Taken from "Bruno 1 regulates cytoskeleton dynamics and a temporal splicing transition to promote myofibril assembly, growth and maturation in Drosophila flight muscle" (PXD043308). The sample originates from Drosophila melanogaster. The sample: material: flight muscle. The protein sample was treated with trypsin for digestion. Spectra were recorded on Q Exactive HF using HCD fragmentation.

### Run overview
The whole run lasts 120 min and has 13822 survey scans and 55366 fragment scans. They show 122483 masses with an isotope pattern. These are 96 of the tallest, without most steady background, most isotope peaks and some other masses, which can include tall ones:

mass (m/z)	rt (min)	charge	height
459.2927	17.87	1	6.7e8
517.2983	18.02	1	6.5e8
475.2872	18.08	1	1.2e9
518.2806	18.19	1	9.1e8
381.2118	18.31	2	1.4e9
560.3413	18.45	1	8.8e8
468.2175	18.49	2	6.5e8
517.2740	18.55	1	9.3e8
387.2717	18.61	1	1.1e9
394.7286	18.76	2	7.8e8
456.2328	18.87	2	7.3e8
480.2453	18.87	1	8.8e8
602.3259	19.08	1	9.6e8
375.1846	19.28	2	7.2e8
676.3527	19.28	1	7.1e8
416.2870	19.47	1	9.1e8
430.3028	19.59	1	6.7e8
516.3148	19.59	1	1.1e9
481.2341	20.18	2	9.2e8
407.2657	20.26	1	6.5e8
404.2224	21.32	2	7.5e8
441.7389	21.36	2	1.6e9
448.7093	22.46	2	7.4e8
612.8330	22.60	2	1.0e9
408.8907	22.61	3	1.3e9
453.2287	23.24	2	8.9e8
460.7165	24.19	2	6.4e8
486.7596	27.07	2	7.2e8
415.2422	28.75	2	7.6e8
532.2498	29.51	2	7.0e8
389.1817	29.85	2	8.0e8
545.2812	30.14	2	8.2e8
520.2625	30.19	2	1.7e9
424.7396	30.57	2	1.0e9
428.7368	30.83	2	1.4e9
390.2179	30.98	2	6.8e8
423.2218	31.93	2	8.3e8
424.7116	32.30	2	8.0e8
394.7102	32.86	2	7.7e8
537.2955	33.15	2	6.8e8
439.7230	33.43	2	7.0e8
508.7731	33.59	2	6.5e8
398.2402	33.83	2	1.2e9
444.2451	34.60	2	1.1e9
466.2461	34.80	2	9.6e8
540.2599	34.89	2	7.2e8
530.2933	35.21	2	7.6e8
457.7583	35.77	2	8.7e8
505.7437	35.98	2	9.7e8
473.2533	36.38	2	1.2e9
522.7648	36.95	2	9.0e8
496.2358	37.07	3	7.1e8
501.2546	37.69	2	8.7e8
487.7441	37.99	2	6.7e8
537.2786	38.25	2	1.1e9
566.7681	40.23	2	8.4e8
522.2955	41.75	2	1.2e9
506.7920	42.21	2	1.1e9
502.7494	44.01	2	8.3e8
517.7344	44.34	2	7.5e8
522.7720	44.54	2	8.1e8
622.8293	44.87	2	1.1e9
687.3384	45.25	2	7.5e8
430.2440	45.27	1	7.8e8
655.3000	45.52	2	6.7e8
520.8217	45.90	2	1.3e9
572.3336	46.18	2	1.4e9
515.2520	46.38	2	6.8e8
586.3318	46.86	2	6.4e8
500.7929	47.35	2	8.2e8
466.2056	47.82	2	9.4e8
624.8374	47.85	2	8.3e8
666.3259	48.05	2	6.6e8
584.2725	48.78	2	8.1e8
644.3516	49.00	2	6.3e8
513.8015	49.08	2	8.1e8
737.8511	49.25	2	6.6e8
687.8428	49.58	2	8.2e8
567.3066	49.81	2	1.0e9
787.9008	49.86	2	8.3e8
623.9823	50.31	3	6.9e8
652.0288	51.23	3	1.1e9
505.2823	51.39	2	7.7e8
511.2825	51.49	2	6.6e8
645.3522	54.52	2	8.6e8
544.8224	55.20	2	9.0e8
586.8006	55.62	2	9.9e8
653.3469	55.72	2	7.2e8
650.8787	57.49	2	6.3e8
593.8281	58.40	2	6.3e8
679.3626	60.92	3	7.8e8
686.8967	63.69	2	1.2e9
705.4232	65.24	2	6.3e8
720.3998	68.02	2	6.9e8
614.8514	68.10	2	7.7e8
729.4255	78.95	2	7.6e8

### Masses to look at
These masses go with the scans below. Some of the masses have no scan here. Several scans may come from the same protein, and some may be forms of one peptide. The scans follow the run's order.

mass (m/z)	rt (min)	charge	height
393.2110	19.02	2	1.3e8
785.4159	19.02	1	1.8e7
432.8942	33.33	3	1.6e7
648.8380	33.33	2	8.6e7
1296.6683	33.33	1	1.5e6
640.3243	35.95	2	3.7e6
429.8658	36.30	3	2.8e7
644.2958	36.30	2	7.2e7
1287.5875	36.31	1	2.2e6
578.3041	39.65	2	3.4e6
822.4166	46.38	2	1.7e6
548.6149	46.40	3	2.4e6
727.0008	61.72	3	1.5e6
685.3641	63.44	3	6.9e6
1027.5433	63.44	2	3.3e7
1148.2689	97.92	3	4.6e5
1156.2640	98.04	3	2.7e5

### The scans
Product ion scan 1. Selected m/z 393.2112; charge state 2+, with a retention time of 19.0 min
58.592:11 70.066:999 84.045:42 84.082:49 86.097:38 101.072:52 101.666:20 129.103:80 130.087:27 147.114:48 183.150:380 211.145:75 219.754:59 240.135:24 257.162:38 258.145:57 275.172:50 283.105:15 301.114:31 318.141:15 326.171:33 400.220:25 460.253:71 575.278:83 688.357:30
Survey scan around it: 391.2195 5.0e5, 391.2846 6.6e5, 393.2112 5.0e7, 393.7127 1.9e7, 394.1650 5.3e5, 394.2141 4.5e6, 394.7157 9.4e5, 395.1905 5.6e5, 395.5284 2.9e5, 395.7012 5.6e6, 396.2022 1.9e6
Proposed peptides:
1. PLDGQQK: almost certain
From: Succinate dehydrogenase [ubiquinone] flavoprotein subunit, mitochondrial (SdhA, Q94523)
Fragment matches: imm. P (70.066); imm. Q-NH3 (84.045); imm. K-NH3 (84.082); imm. L/I (86.097); imm. Q (101.072); y(1)-H2O (129.103); y(1)-NH3 (130.087); y(1) (147.114); a(2) (183.150); b(2) (211.145); y(2)-H2O (257.162); y(2)-NH3 (258.145); y(2) (275.172); int DGQ (301.114); b(3) (326.171); y(4) (460.253); y(5) (575.278); y(6) (688.357)

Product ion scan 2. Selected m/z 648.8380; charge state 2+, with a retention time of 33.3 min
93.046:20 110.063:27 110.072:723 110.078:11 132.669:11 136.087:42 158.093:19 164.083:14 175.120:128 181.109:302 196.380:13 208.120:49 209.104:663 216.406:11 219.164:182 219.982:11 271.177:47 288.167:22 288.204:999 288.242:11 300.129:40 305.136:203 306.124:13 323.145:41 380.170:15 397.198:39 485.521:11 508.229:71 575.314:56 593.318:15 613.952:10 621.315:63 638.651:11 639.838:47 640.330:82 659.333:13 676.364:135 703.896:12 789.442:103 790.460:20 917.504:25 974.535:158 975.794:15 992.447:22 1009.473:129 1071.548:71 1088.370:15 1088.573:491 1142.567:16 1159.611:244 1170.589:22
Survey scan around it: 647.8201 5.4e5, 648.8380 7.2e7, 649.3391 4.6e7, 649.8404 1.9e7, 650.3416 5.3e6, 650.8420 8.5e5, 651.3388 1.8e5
Proposed peptides:
1. HANGQITTADLR: almost certain
From: Succinate dehydrogenase [ubiquinone] flavoprotein subunit, mitochondrial (SdhA, Q94523)
Fragment matches: imm. H (110.072); y(1)-NH3 (158.093); y(1) (175.120); a(2) (181.109); b(2) (209.104); y(2)-NH3 (271.177); y(2) (288.204); int NGQ (300.129); b(3)-H2O (305.136); b(3)-NH3 (306.124); b(3) (323.145); b(4) (380.170); b(5) (508.229); y(5) (575.314); a(6) (593.318); b(6) (621.315); precursor-H2O++ (639.838); precursor-NH3++ (640.330); y(6)-NH3 (659.333); y(6) (676.364); y(7) (789.442); y(8) (917.504); y(9) (974.535); b(10)-NH3 (992.447); b(10) (1009.473); y(10)-NH3 (1071.548); y(10) (1088.573); y(11)-NH3 (1142.567); y(11) (1159.611)

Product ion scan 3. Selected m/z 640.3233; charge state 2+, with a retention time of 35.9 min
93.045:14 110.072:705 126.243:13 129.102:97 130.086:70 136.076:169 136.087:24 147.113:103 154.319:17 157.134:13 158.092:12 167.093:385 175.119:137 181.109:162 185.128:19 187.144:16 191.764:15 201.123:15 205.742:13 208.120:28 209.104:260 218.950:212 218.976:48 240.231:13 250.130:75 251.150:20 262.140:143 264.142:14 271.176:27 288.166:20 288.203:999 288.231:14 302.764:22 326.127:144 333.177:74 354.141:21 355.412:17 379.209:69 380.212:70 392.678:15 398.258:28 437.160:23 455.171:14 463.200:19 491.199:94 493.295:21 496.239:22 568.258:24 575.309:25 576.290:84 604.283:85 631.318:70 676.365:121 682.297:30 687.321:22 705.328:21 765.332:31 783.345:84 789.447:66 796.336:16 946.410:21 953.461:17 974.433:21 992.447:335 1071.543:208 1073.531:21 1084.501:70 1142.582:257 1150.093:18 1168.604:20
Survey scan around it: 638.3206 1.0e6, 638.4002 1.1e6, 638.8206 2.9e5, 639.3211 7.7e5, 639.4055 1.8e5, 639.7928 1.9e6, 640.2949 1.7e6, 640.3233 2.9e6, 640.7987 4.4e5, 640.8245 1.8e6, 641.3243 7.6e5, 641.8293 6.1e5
Compared with scan 2, this peptide measures about 17.03 Da lighter. Recurring here: that scan's b(2), y(1), y(2), y(5), y(6) and y(7). Shifted by that mass: that scan's b(5) to 491.199, b(6) to 604.283, b(10) to 992.447, y(10) to 1071.543, y(11) to 1142.582.
Proposed peptides:
1. HAN[-17.0265]GQITTADLR: more likely than not
2. HANGQ[-17.0265]ITTADLR: less likely
From: Succinate dehydrogenase [ubiquinone] flavoprotein subunit, mitochondrial (SdhA, Q94523), if the peptide is right
Fragment matches (first sequence): imm. H (110.072); y(1)-NH3 (158.092); y(1) (175.119); a(2) (181.109); b(2) (209.104); y(2)-NH3 (271.176); y(2) (288.203); int AN[-17.0265]GQ (354.141); b(5) (491.199); y(5) (575.309); a(6) (576.290); b(6) (604.283); precursor-H2O++ (631.318); y(6) (676.365); b(7)-H2O (687.321); b(7) (705.328); y(7) (789.447); b(10)-H2O (974.433); b(10) (992.447); y(10) (1071.543); y(11) (1142.582)

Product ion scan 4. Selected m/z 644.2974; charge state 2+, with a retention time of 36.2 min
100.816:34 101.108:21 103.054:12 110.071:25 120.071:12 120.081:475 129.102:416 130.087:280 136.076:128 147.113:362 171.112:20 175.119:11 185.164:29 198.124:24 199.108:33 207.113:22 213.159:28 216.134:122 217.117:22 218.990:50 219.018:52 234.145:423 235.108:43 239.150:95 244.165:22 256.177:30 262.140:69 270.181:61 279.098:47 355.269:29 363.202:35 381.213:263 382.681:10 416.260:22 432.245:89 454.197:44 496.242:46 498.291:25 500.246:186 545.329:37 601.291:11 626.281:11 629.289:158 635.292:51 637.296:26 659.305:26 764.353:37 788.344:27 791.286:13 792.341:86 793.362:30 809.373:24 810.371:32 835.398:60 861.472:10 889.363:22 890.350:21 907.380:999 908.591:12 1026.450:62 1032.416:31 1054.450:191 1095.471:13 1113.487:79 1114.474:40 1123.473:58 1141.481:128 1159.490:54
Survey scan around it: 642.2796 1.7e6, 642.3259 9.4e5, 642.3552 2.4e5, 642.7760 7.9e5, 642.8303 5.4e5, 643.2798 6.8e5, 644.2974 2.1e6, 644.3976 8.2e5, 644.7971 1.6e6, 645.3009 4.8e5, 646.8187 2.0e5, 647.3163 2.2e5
Proposed peptides:
1. VREDEYDFSK: almost certain
From: Succinate dehydrogenase [ubiquinone] flavoprotein subunit, mitochondrial (SdhA, Q94523)
Fragment matches: imm. K (101.108); imm. F (120.081); y(1)-H2O (129.102); y(1)-NH3 (130.087); imm. Y (136.076); y(1) (147.113); int FS-CO (207.113); y(2)-H2O (216.134); y(2)-NH3 (217.117); y(2) (234.145); int FS (235.108); b(2)-NH3 (239.150); b(2) (256.177); int YD (279.098); y(3)-H2O (363.202); y(3) (381.213); b(7)++ (454.197); y(4) (496.242); b(4) (500.246); a(5) (601.291); b(5) (629.289); precursor-H2O++ (635.292); y(5) (659.305); y(6) (788.344); b(7)-H2O (889.363); b(7)-NH3 (890.350); b(7) (907.380); a(8) (1026.450); y(8) (1032.416); b(8) (1054.450); a(9) (1113.487); b(9)-H2O (1123.473); b(9) (1141.481)

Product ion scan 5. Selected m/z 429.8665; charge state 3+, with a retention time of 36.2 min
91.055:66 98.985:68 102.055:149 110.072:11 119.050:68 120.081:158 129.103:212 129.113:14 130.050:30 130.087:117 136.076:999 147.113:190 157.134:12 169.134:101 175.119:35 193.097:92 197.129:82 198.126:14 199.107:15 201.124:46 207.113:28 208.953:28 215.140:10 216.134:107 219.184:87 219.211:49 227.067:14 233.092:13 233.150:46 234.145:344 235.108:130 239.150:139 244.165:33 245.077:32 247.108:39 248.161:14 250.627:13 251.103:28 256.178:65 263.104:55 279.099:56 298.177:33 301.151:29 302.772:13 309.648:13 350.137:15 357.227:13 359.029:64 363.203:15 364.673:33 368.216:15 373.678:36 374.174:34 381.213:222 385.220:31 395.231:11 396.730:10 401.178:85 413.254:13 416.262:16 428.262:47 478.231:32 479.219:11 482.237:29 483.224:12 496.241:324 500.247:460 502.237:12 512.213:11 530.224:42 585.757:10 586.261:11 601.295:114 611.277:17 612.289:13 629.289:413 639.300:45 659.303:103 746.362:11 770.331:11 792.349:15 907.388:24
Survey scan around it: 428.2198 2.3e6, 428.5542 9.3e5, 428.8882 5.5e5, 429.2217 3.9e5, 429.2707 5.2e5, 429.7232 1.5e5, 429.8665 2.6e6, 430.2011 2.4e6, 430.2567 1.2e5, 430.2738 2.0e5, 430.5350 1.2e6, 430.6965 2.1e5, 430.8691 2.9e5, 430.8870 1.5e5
The same neutral mass as scan 4, at another charge and at about the same time. Shared peaks include scan 4's b(4), b(5), b(7), y(1), y(2), y(3), y(4) and y(5).
Proposed peptides:
1. VREDEYDFSK: almost certain
From: Succinate dehydrogenase [ubiquinone] flavoprotein subunit, mitochondrial (SdhA, Q94523)
Fragment matches: imm. E (102.055); imm. F (120.081); y(1)-H2O (129.103); imm. R (129.113); y(1)-NH3 (130.087); imm. Y (136.076); y(1) (147.113); int FS-CO (207.113); y(2)-H2O (216.134); int ED-H2O (227.067); y(2) (234.145); int FS (235.108); b(2)-NH3 (239.150); int ED (245.077); b(4)++ (250.627); int YD-CO (251.103); b(2) (256.178); int DF (263.104); int YD (279.099); int DFS (350.137); a(3) (357.227); y(3)-H2O (363.203); y(3) (381.213); b(3) (385.220); int RED (401.178); y(4)-H2O (478.231); y(4)-NH3 (479.219); b(4)-H2O (482.237); b(4)-NH3 (483.224); y(4) (496.241); b(4) (500.247); int REDE (530.224); y(9)-H2O++ (585.757); y(9)-H2O++ iso1 (586.261); a(5) (601.295); b(5)-H2O (611.277); b(5) (629.289); y(5) (659.303); y(6)-H2O (770.331); b(6) (792.349); b(7) (907.388)

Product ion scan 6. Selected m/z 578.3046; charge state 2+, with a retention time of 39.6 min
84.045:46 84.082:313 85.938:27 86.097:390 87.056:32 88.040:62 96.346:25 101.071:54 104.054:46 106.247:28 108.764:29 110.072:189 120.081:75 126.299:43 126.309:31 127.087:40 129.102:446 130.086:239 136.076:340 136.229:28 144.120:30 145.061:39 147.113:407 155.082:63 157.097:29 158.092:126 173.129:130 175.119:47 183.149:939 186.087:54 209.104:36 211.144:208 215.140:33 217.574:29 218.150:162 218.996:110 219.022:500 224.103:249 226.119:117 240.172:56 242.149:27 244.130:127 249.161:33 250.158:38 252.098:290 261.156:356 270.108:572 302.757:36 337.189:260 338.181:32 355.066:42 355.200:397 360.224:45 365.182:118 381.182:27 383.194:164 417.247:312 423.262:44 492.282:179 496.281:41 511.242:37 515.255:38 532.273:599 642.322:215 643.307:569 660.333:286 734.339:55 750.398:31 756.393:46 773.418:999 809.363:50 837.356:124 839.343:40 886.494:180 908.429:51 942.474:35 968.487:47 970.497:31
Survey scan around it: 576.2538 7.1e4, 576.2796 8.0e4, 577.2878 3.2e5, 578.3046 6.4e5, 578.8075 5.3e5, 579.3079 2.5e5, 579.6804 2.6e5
Proposed peptides:
1. DGPILQDGVNK: almost certain
From: Succinate dehydrogenase [ubiquinone] flavoprotein subunit, mitochondrial (SdhA, Q94523)
Fragment matches: imm. Q-NH3 (84.045); imm. K-NH3 (84.082); imm. L/I (86.097); imm. N (87.056); a(1) (88.040); imm. Q (101.071); int GP-CO (127.087); y(1)-H2O (129.102); y(1)-NH3 (130.086); a(2) (145.061); y(1) (147.113); int GP (155.082); int GV (157.097); int PI-CO (183.149); int PI (211.144); int LQ (242.149); y(2)-NH3 (244.130); b(3)-H2O (252.098); y(2) (261.156); b(3) (270.108); a(4) (355.200); y(3) (360.224); b(4)-H2O (365.182); b(4) (383.194); y(4) (417.247); y(9)++ (492.282); b(5) (496.281); y(5) (532.273); y(6)-H2O (642.322); y(6)-NH3 (643.307); y(6) (660.333); y(7)-NH3 (756.393); y(7) (773.418); y(8) (886.494)

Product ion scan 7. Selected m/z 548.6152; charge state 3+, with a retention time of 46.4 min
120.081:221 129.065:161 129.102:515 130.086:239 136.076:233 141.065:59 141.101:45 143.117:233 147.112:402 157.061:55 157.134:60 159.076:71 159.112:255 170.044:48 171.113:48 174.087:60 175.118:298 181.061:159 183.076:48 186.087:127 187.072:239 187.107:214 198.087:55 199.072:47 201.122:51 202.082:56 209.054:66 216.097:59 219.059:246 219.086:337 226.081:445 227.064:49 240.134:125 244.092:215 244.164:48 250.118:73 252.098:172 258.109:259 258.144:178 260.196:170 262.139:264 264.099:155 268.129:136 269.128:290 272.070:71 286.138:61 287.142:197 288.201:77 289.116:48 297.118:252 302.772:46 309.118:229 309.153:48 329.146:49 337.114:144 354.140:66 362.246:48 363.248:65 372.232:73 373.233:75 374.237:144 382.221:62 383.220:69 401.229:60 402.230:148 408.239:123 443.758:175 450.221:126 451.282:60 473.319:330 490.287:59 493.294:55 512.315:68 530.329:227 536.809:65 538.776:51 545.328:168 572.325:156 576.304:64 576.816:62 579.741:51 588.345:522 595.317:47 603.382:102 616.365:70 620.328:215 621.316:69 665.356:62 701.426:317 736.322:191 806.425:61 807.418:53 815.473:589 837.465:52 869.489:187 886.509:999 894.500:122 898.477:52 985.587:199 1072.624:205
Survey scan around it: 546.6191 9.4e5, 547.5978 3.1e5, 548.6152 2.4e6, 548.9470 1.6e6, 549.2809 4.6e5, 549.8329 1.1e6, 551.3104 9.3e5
Proposed peptides:
1. ENAGEASVANLDK[+57.0215]LR: highly likely
From: Succinate dehydrogenase [ubiquinone] flavoprotein subunit, mitochondrial (SdhA, Q94523)
Fragment matches: y(1) (175.118); a(2) (216.097); b(2)-H2O (226.081); b(2)-NH3 (227.064); int ASV-H2O (240.134); b(2) (244.092); int AGE (258.109); int ASV (258.144); y(2) (288.201); b(3)-H2O (297.118); int AGEA (329.146); b(4)-H2O (354.140); y(6)++ (408.239); y(7)++ (443.758); y(3) (473.319); y(8)++ (493.294); y(9)++ (536.809); y(10)++ (572.325); y(4) (588.345); y(12)++ (665.356); y(5) (701.426); y(6) (815.473); y(7)-NH3 (869.489); y(7) (886.509); y(8) (985.587)

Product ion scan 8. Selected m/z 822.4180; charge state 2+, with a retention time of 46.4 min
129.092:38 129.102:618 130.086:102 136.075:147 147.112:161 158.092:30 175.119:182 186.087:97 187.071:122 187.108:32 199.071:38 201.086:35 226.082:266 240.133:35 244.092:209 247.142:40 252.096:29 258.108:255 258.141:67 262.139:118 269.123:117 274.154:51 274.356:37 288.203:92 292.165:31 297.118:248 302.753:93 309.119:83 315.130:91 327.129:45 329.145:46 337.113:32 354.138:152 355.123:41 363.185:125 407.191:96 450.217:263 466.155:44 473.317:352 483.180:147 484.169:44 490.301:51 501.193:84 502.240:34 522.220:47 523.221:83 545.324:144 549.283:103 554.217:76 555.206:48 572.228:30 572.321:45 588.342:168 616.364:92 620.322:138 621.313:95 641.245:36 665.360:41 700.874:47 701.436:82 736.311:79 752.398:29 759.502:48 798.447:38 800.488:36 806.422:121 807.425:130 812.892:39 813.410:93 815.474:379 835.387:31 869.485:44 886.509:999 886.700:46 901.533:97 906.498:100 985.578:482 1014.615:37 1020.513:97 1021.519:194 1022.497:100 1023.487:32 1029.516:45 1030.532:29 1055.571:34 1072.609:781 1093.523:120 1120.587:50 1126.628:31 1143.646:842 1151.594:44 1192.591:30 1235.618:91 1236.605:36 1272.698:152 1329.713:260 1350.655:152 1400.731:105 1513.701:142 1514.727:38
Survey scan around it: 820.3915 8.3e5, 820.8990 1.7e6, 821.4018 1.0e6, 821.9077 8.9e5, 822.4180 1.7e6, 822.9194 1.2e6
Same neutral mass as scan 7, at another charge and at about the same time. Shared peaks include scan 7's y(3), y(4), y(5), y(6), y(7), y(8), y(10)++ and y(12)++.
Proposed peptides:
1. ENAGEASVANLDK[+57.0215]LR: highly likely
From: Succinate dehydrogenase [ubiquinone] flavoprotein subunit, mitochondrial (SdhA, Q94523)
Fragment matches: y(1)-NH3 (158.092); y(1) (175.119); int NA (186.087); int GE (187.071); int SV (187.108); int EA (201.086); b(2)-H2O (226.082); b(2) (244.092); int AGE (258.108); y(2) (288.203); b(3)-H2O (297.118); b(3) (315.130); int AGEA (329.145); b(4)-H2O (354.138); b(4)-NH3 (355.123); y(3) (473.317); b(5)-H2O (483.180); b(5)-NH3 (484.169); b(5) (501.193); b(6)-H2O (554.217); b(6)-NH3 (555.206); b(6) (572.228); y(10)++ (572.321); y(4) (588.342); b(7)-H2O (641.245); y(12)++ (665.360); y(13)++ (700.874); y(5) (701.436); y(6)-NH3 (798.447); precursor-H2O++ (813.410); y(6) (815.474); y(7)-NH3 (869.485); y(7) (886.509); y(8) (985.578); y(9)-NH3 (1055.571); y(9) (1072.609); y(10)-NH3 (1126.628); y(10) (1143.646); y(11) (1272.698); y(12) (1329.713); y(13) (1400.731)

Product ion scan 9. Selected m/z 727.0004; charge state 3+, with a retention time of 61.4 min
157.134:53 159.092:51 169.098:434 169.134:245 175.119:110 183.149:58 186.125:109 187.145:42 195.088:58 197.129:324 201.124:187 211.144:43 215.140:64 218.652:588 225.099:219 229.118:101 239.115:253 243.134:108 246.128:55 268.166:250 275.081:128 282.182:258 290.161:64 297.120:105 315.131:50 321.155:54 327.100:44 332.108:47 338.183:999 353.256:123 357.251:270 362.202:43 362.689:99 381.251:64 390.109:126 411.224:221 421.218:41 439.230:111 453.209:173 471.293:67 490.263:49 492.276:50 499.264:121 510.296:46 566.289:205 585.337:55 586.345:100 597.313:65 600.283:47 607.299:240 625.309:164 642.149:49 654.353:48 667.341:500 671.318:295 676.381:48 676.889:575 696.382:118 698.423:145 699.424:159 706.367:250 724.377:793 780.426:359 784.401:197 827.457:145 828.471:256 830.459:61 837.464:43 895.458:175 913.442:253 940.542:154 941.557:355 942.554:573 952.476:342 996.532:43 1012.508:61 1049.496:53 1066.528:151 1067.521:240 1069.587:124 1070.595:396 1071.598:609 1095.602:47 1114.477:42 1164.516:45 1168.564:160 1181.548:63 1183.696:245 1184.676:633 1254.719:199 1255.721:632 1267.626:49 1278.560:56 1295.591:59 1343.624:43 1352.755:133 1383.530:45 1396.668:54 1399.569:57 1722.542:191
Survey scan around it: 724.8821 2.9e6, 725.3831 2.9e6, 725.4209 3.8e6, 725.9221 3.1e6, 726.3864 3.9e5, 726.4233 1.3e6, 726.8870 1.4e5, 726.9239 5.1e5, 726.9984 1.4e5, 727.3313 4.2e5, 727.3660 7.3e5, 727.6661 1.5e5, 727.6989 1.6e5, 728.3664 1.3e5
Proposed peptides:
1. HTLSWVC[+57.0215]NDNGDITLDYR: almost certain
From: Succinate dehydrogenase [ubiquinone] flavoprotein subunit, mitochondrial (SdhA, Q94523)
Fragment matches: imm. W (159.092); y(1) (175.119); b(2) (239.115); y(2)-NH3 (321.155); y(2) (338.183); b(6)++ (362.689); int C[+57.0215]ND (390.109); b(4)-H2O (421.218); b(4) (439.230); y(3) (453.209); y(4) (566.289); a(5) (597.313); b(5)-H2O (607.299); b(5) (625.309); y(5) (667.341); a(6) (696.382); b(6)-H2O (706.367); b(6) (724.377); y(6) (780.426); y(7) (895.458); y(8) (952.476); y(9)-NH3 (1049.496); y(9) (1066.528); y(10)-NH3 (1164.516); y(10) (1181.548); y(11)-NH3 (1278.560); y(11) (1295.591); b(12) (1399.569)
Likely co-fragmented peptide: VPALELELNNPIK [z=2] - b(2) (197.129); b(3) (268.166); y(3) (357.251); b(4) (381.251); y(4) (471.293); b(5) (510.296); y(5) (585.337); y(6) (698.423); y(7) (827.457); y(8) (940.542); y(9) (1069.587)

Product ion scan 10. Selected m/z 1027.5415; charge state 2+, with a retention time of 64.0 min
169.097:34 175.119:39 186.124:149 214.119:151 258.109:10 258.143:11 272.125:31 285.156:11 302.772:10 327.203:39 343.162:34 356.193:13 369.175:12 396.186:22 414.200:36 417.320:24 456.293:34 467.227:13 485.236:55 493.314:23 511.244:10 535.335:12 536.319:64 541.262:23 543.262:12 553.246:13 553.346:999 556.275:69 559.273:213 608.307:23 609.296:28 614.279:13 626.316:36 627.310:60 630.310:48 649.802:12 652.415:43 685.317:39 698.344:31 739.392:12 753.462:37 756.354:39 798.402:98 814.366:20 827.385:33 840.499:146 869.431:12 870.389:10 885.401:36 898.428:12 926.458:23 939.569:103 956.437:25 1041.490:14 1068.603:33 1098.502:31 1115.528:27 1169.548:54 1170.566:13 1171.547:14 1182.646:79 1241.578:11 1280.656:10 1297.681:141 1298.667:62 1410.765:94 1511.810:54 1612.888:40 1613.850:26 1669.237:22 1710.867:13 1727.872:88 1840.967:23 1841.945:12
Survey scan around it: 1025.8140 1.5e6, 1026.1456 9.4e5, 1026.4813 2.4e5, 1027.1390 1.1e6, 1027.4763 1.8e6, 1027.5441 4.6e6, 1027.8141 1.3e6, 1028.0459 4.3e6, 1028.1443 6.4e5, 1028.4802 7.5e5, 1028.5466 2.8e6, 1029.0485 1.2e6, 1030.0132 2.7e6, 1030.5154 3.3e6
Proposed peptides:
1. NVIDTTLDNEVSTVPPAIR: almost certain
From: Succinate dehydrogenase [ubiquinone] flavoprotein subunit, mitochondrial (SdhA, Q94523)
Fragment matches: int PA (169.097); y(1) (175.119); a(2) (186.124); b(2) (214.119); b(3) (327.203); int LDN (343.162); y(4) (456.293); y(5)-NH3 (536.319); y(5) (553.346); b(6)-H2O (626.316); y(6) (652.415); b(7)-H2O (739.392); y(7) (753.462); y(8) (840.499); y(9) (939.569); y(10) (1068.603); b(10)-NH3 (1098.502); b(10) (1115.528); y(11) (1182.646); y(12)-NH3 (1280.656); y(12) (1297.681); y(13) (1410.765); y(14) (1511.810); y(16)-NH3 (1710.867); y(16) (1727.872); y(17) (1840.967)

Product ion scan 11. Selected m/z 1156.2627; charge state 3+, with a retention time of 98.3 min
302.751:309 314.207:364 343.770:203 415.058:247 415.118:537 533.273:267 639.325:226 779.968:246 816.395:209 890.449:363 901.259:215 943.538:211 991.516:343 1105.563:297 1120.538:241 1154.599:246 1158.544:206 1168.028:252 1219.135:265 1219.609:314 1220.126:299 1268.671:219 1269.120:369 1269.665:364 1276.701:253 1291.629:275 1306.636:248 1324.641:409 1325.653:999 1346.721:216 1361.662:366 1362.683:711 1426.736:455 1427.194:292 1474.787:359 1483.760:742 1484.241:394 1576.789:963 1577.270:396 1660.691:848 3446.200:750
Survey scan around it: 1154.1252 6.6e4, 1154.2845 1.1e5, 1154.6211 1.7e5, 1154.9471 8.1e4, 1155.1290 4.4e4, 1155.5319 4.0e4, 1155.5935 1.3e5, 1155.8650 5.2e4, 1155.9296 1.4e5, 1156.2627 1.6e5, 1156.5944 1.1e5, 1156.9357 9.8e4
Proposed peptides:
1. SLIWNSDLVETLELQNLLANAQMTIVSAEAR with an aluminium ion in place of three protons (+23.958 Da) (unlocalised): about even
From: Succinate dehydrogenase [ubiquinone] flavoprotein subunit, mitochondrial (SdhA, Q94523), if the peptide is right
Fragment matches: b(3) (314.207); y(5) (533.273); b(7) (816.395); y(10) (1105.563); y(22)++ (1220.126); y(23)++ (1269.665); y(13) (1361.662); y(26)++ (1427.194); y(14) (1474.787); y(27)++ (1484.241); y(28)++ (1577.270)

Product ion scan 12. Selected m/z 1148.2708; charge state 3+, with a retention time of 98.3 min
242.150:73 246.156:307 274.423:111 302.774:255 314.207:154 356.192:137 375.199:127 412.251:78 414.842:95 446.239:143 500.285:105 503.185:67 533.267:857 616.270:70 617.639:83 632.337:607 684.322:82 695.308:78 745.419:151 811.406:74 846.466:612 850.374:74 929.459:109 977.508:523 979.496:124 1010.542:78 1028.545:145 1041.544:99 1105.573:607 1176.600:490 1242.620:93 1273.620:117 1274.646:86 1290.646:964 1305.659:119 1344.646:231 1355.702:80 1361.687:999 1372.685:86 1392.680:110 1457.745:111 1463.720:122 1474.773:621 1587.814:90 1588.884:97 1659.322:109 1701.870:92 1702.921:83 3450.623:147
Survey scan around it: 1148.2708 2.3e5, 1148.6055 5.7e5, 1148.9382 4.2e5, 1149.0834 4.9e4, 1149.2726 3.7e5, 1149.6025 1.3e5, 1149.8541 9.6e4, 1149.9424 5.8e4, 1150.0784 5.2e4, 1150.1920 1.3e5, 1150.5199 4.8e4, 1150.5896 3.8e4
Proposed peptides:
1. SLIWNSDLVETLELQNLLANAQMTIVSAEAR: almost certain
From: Succinate dehydrogenase [ubiquinone] flavoprotein subunit, mitochondrial (SdhA, Q94523)
Fragment matches: int LQ (242.150); y(2) (246.156); b(3) (314.207); int LQN (356.192); y(3) (375.199); y(4) (446.239); b(4) (500.285); int WNSD (503.185); y(5) (533.267); y(6) (632.337); y(7) (745.419); y(8) (846.466); b(8) (929.459); y(9) (977.508); b(9)-H2O (1010.542); b(9) (1028.545); y(10) (1105.573); y(11) (1176.600); y(12)-NH3 (1273.620); y(12) (1290.646); y(13)-NH3 (1344.646); y(13) (1361.687); y(14)-NH3 (1457.745); y(14) (1474.773)

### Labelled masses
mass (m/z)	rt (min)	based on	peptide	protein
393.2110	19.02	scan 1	PLDGQQK	SdhA
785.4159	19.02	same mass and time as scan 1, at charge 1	PLDGQQK	SdhA
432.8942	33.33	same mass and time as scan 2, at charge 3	HANGQITTADLR	SdhA
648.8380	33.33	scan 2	HANGQITTADLR	SdhA
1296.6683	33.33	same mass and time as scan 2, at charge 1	HANGQITTADLR	SdhA
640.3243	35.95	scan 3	HAN[-17.0265]GQITTADLR (uncertain)	SdhA, if the peptide is right
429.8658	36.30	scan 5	VREDEYDFSK	SdhA
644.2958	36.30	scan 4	VREDEYDFSK	SdhA
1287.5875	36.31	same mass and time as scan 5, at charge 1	VREDEYDFSK	SdhA
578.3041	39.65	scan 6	DGPILQDGVNK	SdhA
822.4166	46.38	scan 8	ENAGEASVANLDK[+57.0215]LR	SdhA
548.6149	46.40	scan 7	ENAGEASVANLDK[+57.0215]LR	SdhA
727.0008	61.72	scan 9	HTLSWVC[+57.0215]NDNGDITLDYR	SdhA
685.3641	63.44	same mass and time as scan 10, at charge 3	NVIDTTLDNEVSTVPPAIR	SdhA
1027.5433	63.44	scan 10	NVIDTTLDNEVSTVPPAIR	SdhA
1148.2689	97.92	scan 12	SLIWNSDLVETLELQNLLANAQMTIVSAEAR	SdhA
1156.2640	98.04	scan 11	SLIWNSDLVETLELQNLLANAQMTIVSAEAR, carrying an aluminium ion in place of three protons (+23.958 Da) at an undetermined site (only a guess)	SdhA, if the peptide is right

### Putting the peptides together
- Scans 1, 2, 4, 5, 6, 7, 8, 9, 10 and 12: 8 peptides of Succinate dehydrogenase [ubiquinone] flavoprotein subunit, mitochondrial (SdhA, Q94523). These scans cover residues 484-510, 526-536, 553-583, 597-613 and 623-659 of its 661 residues. Scans 3 and 11 may belong here too.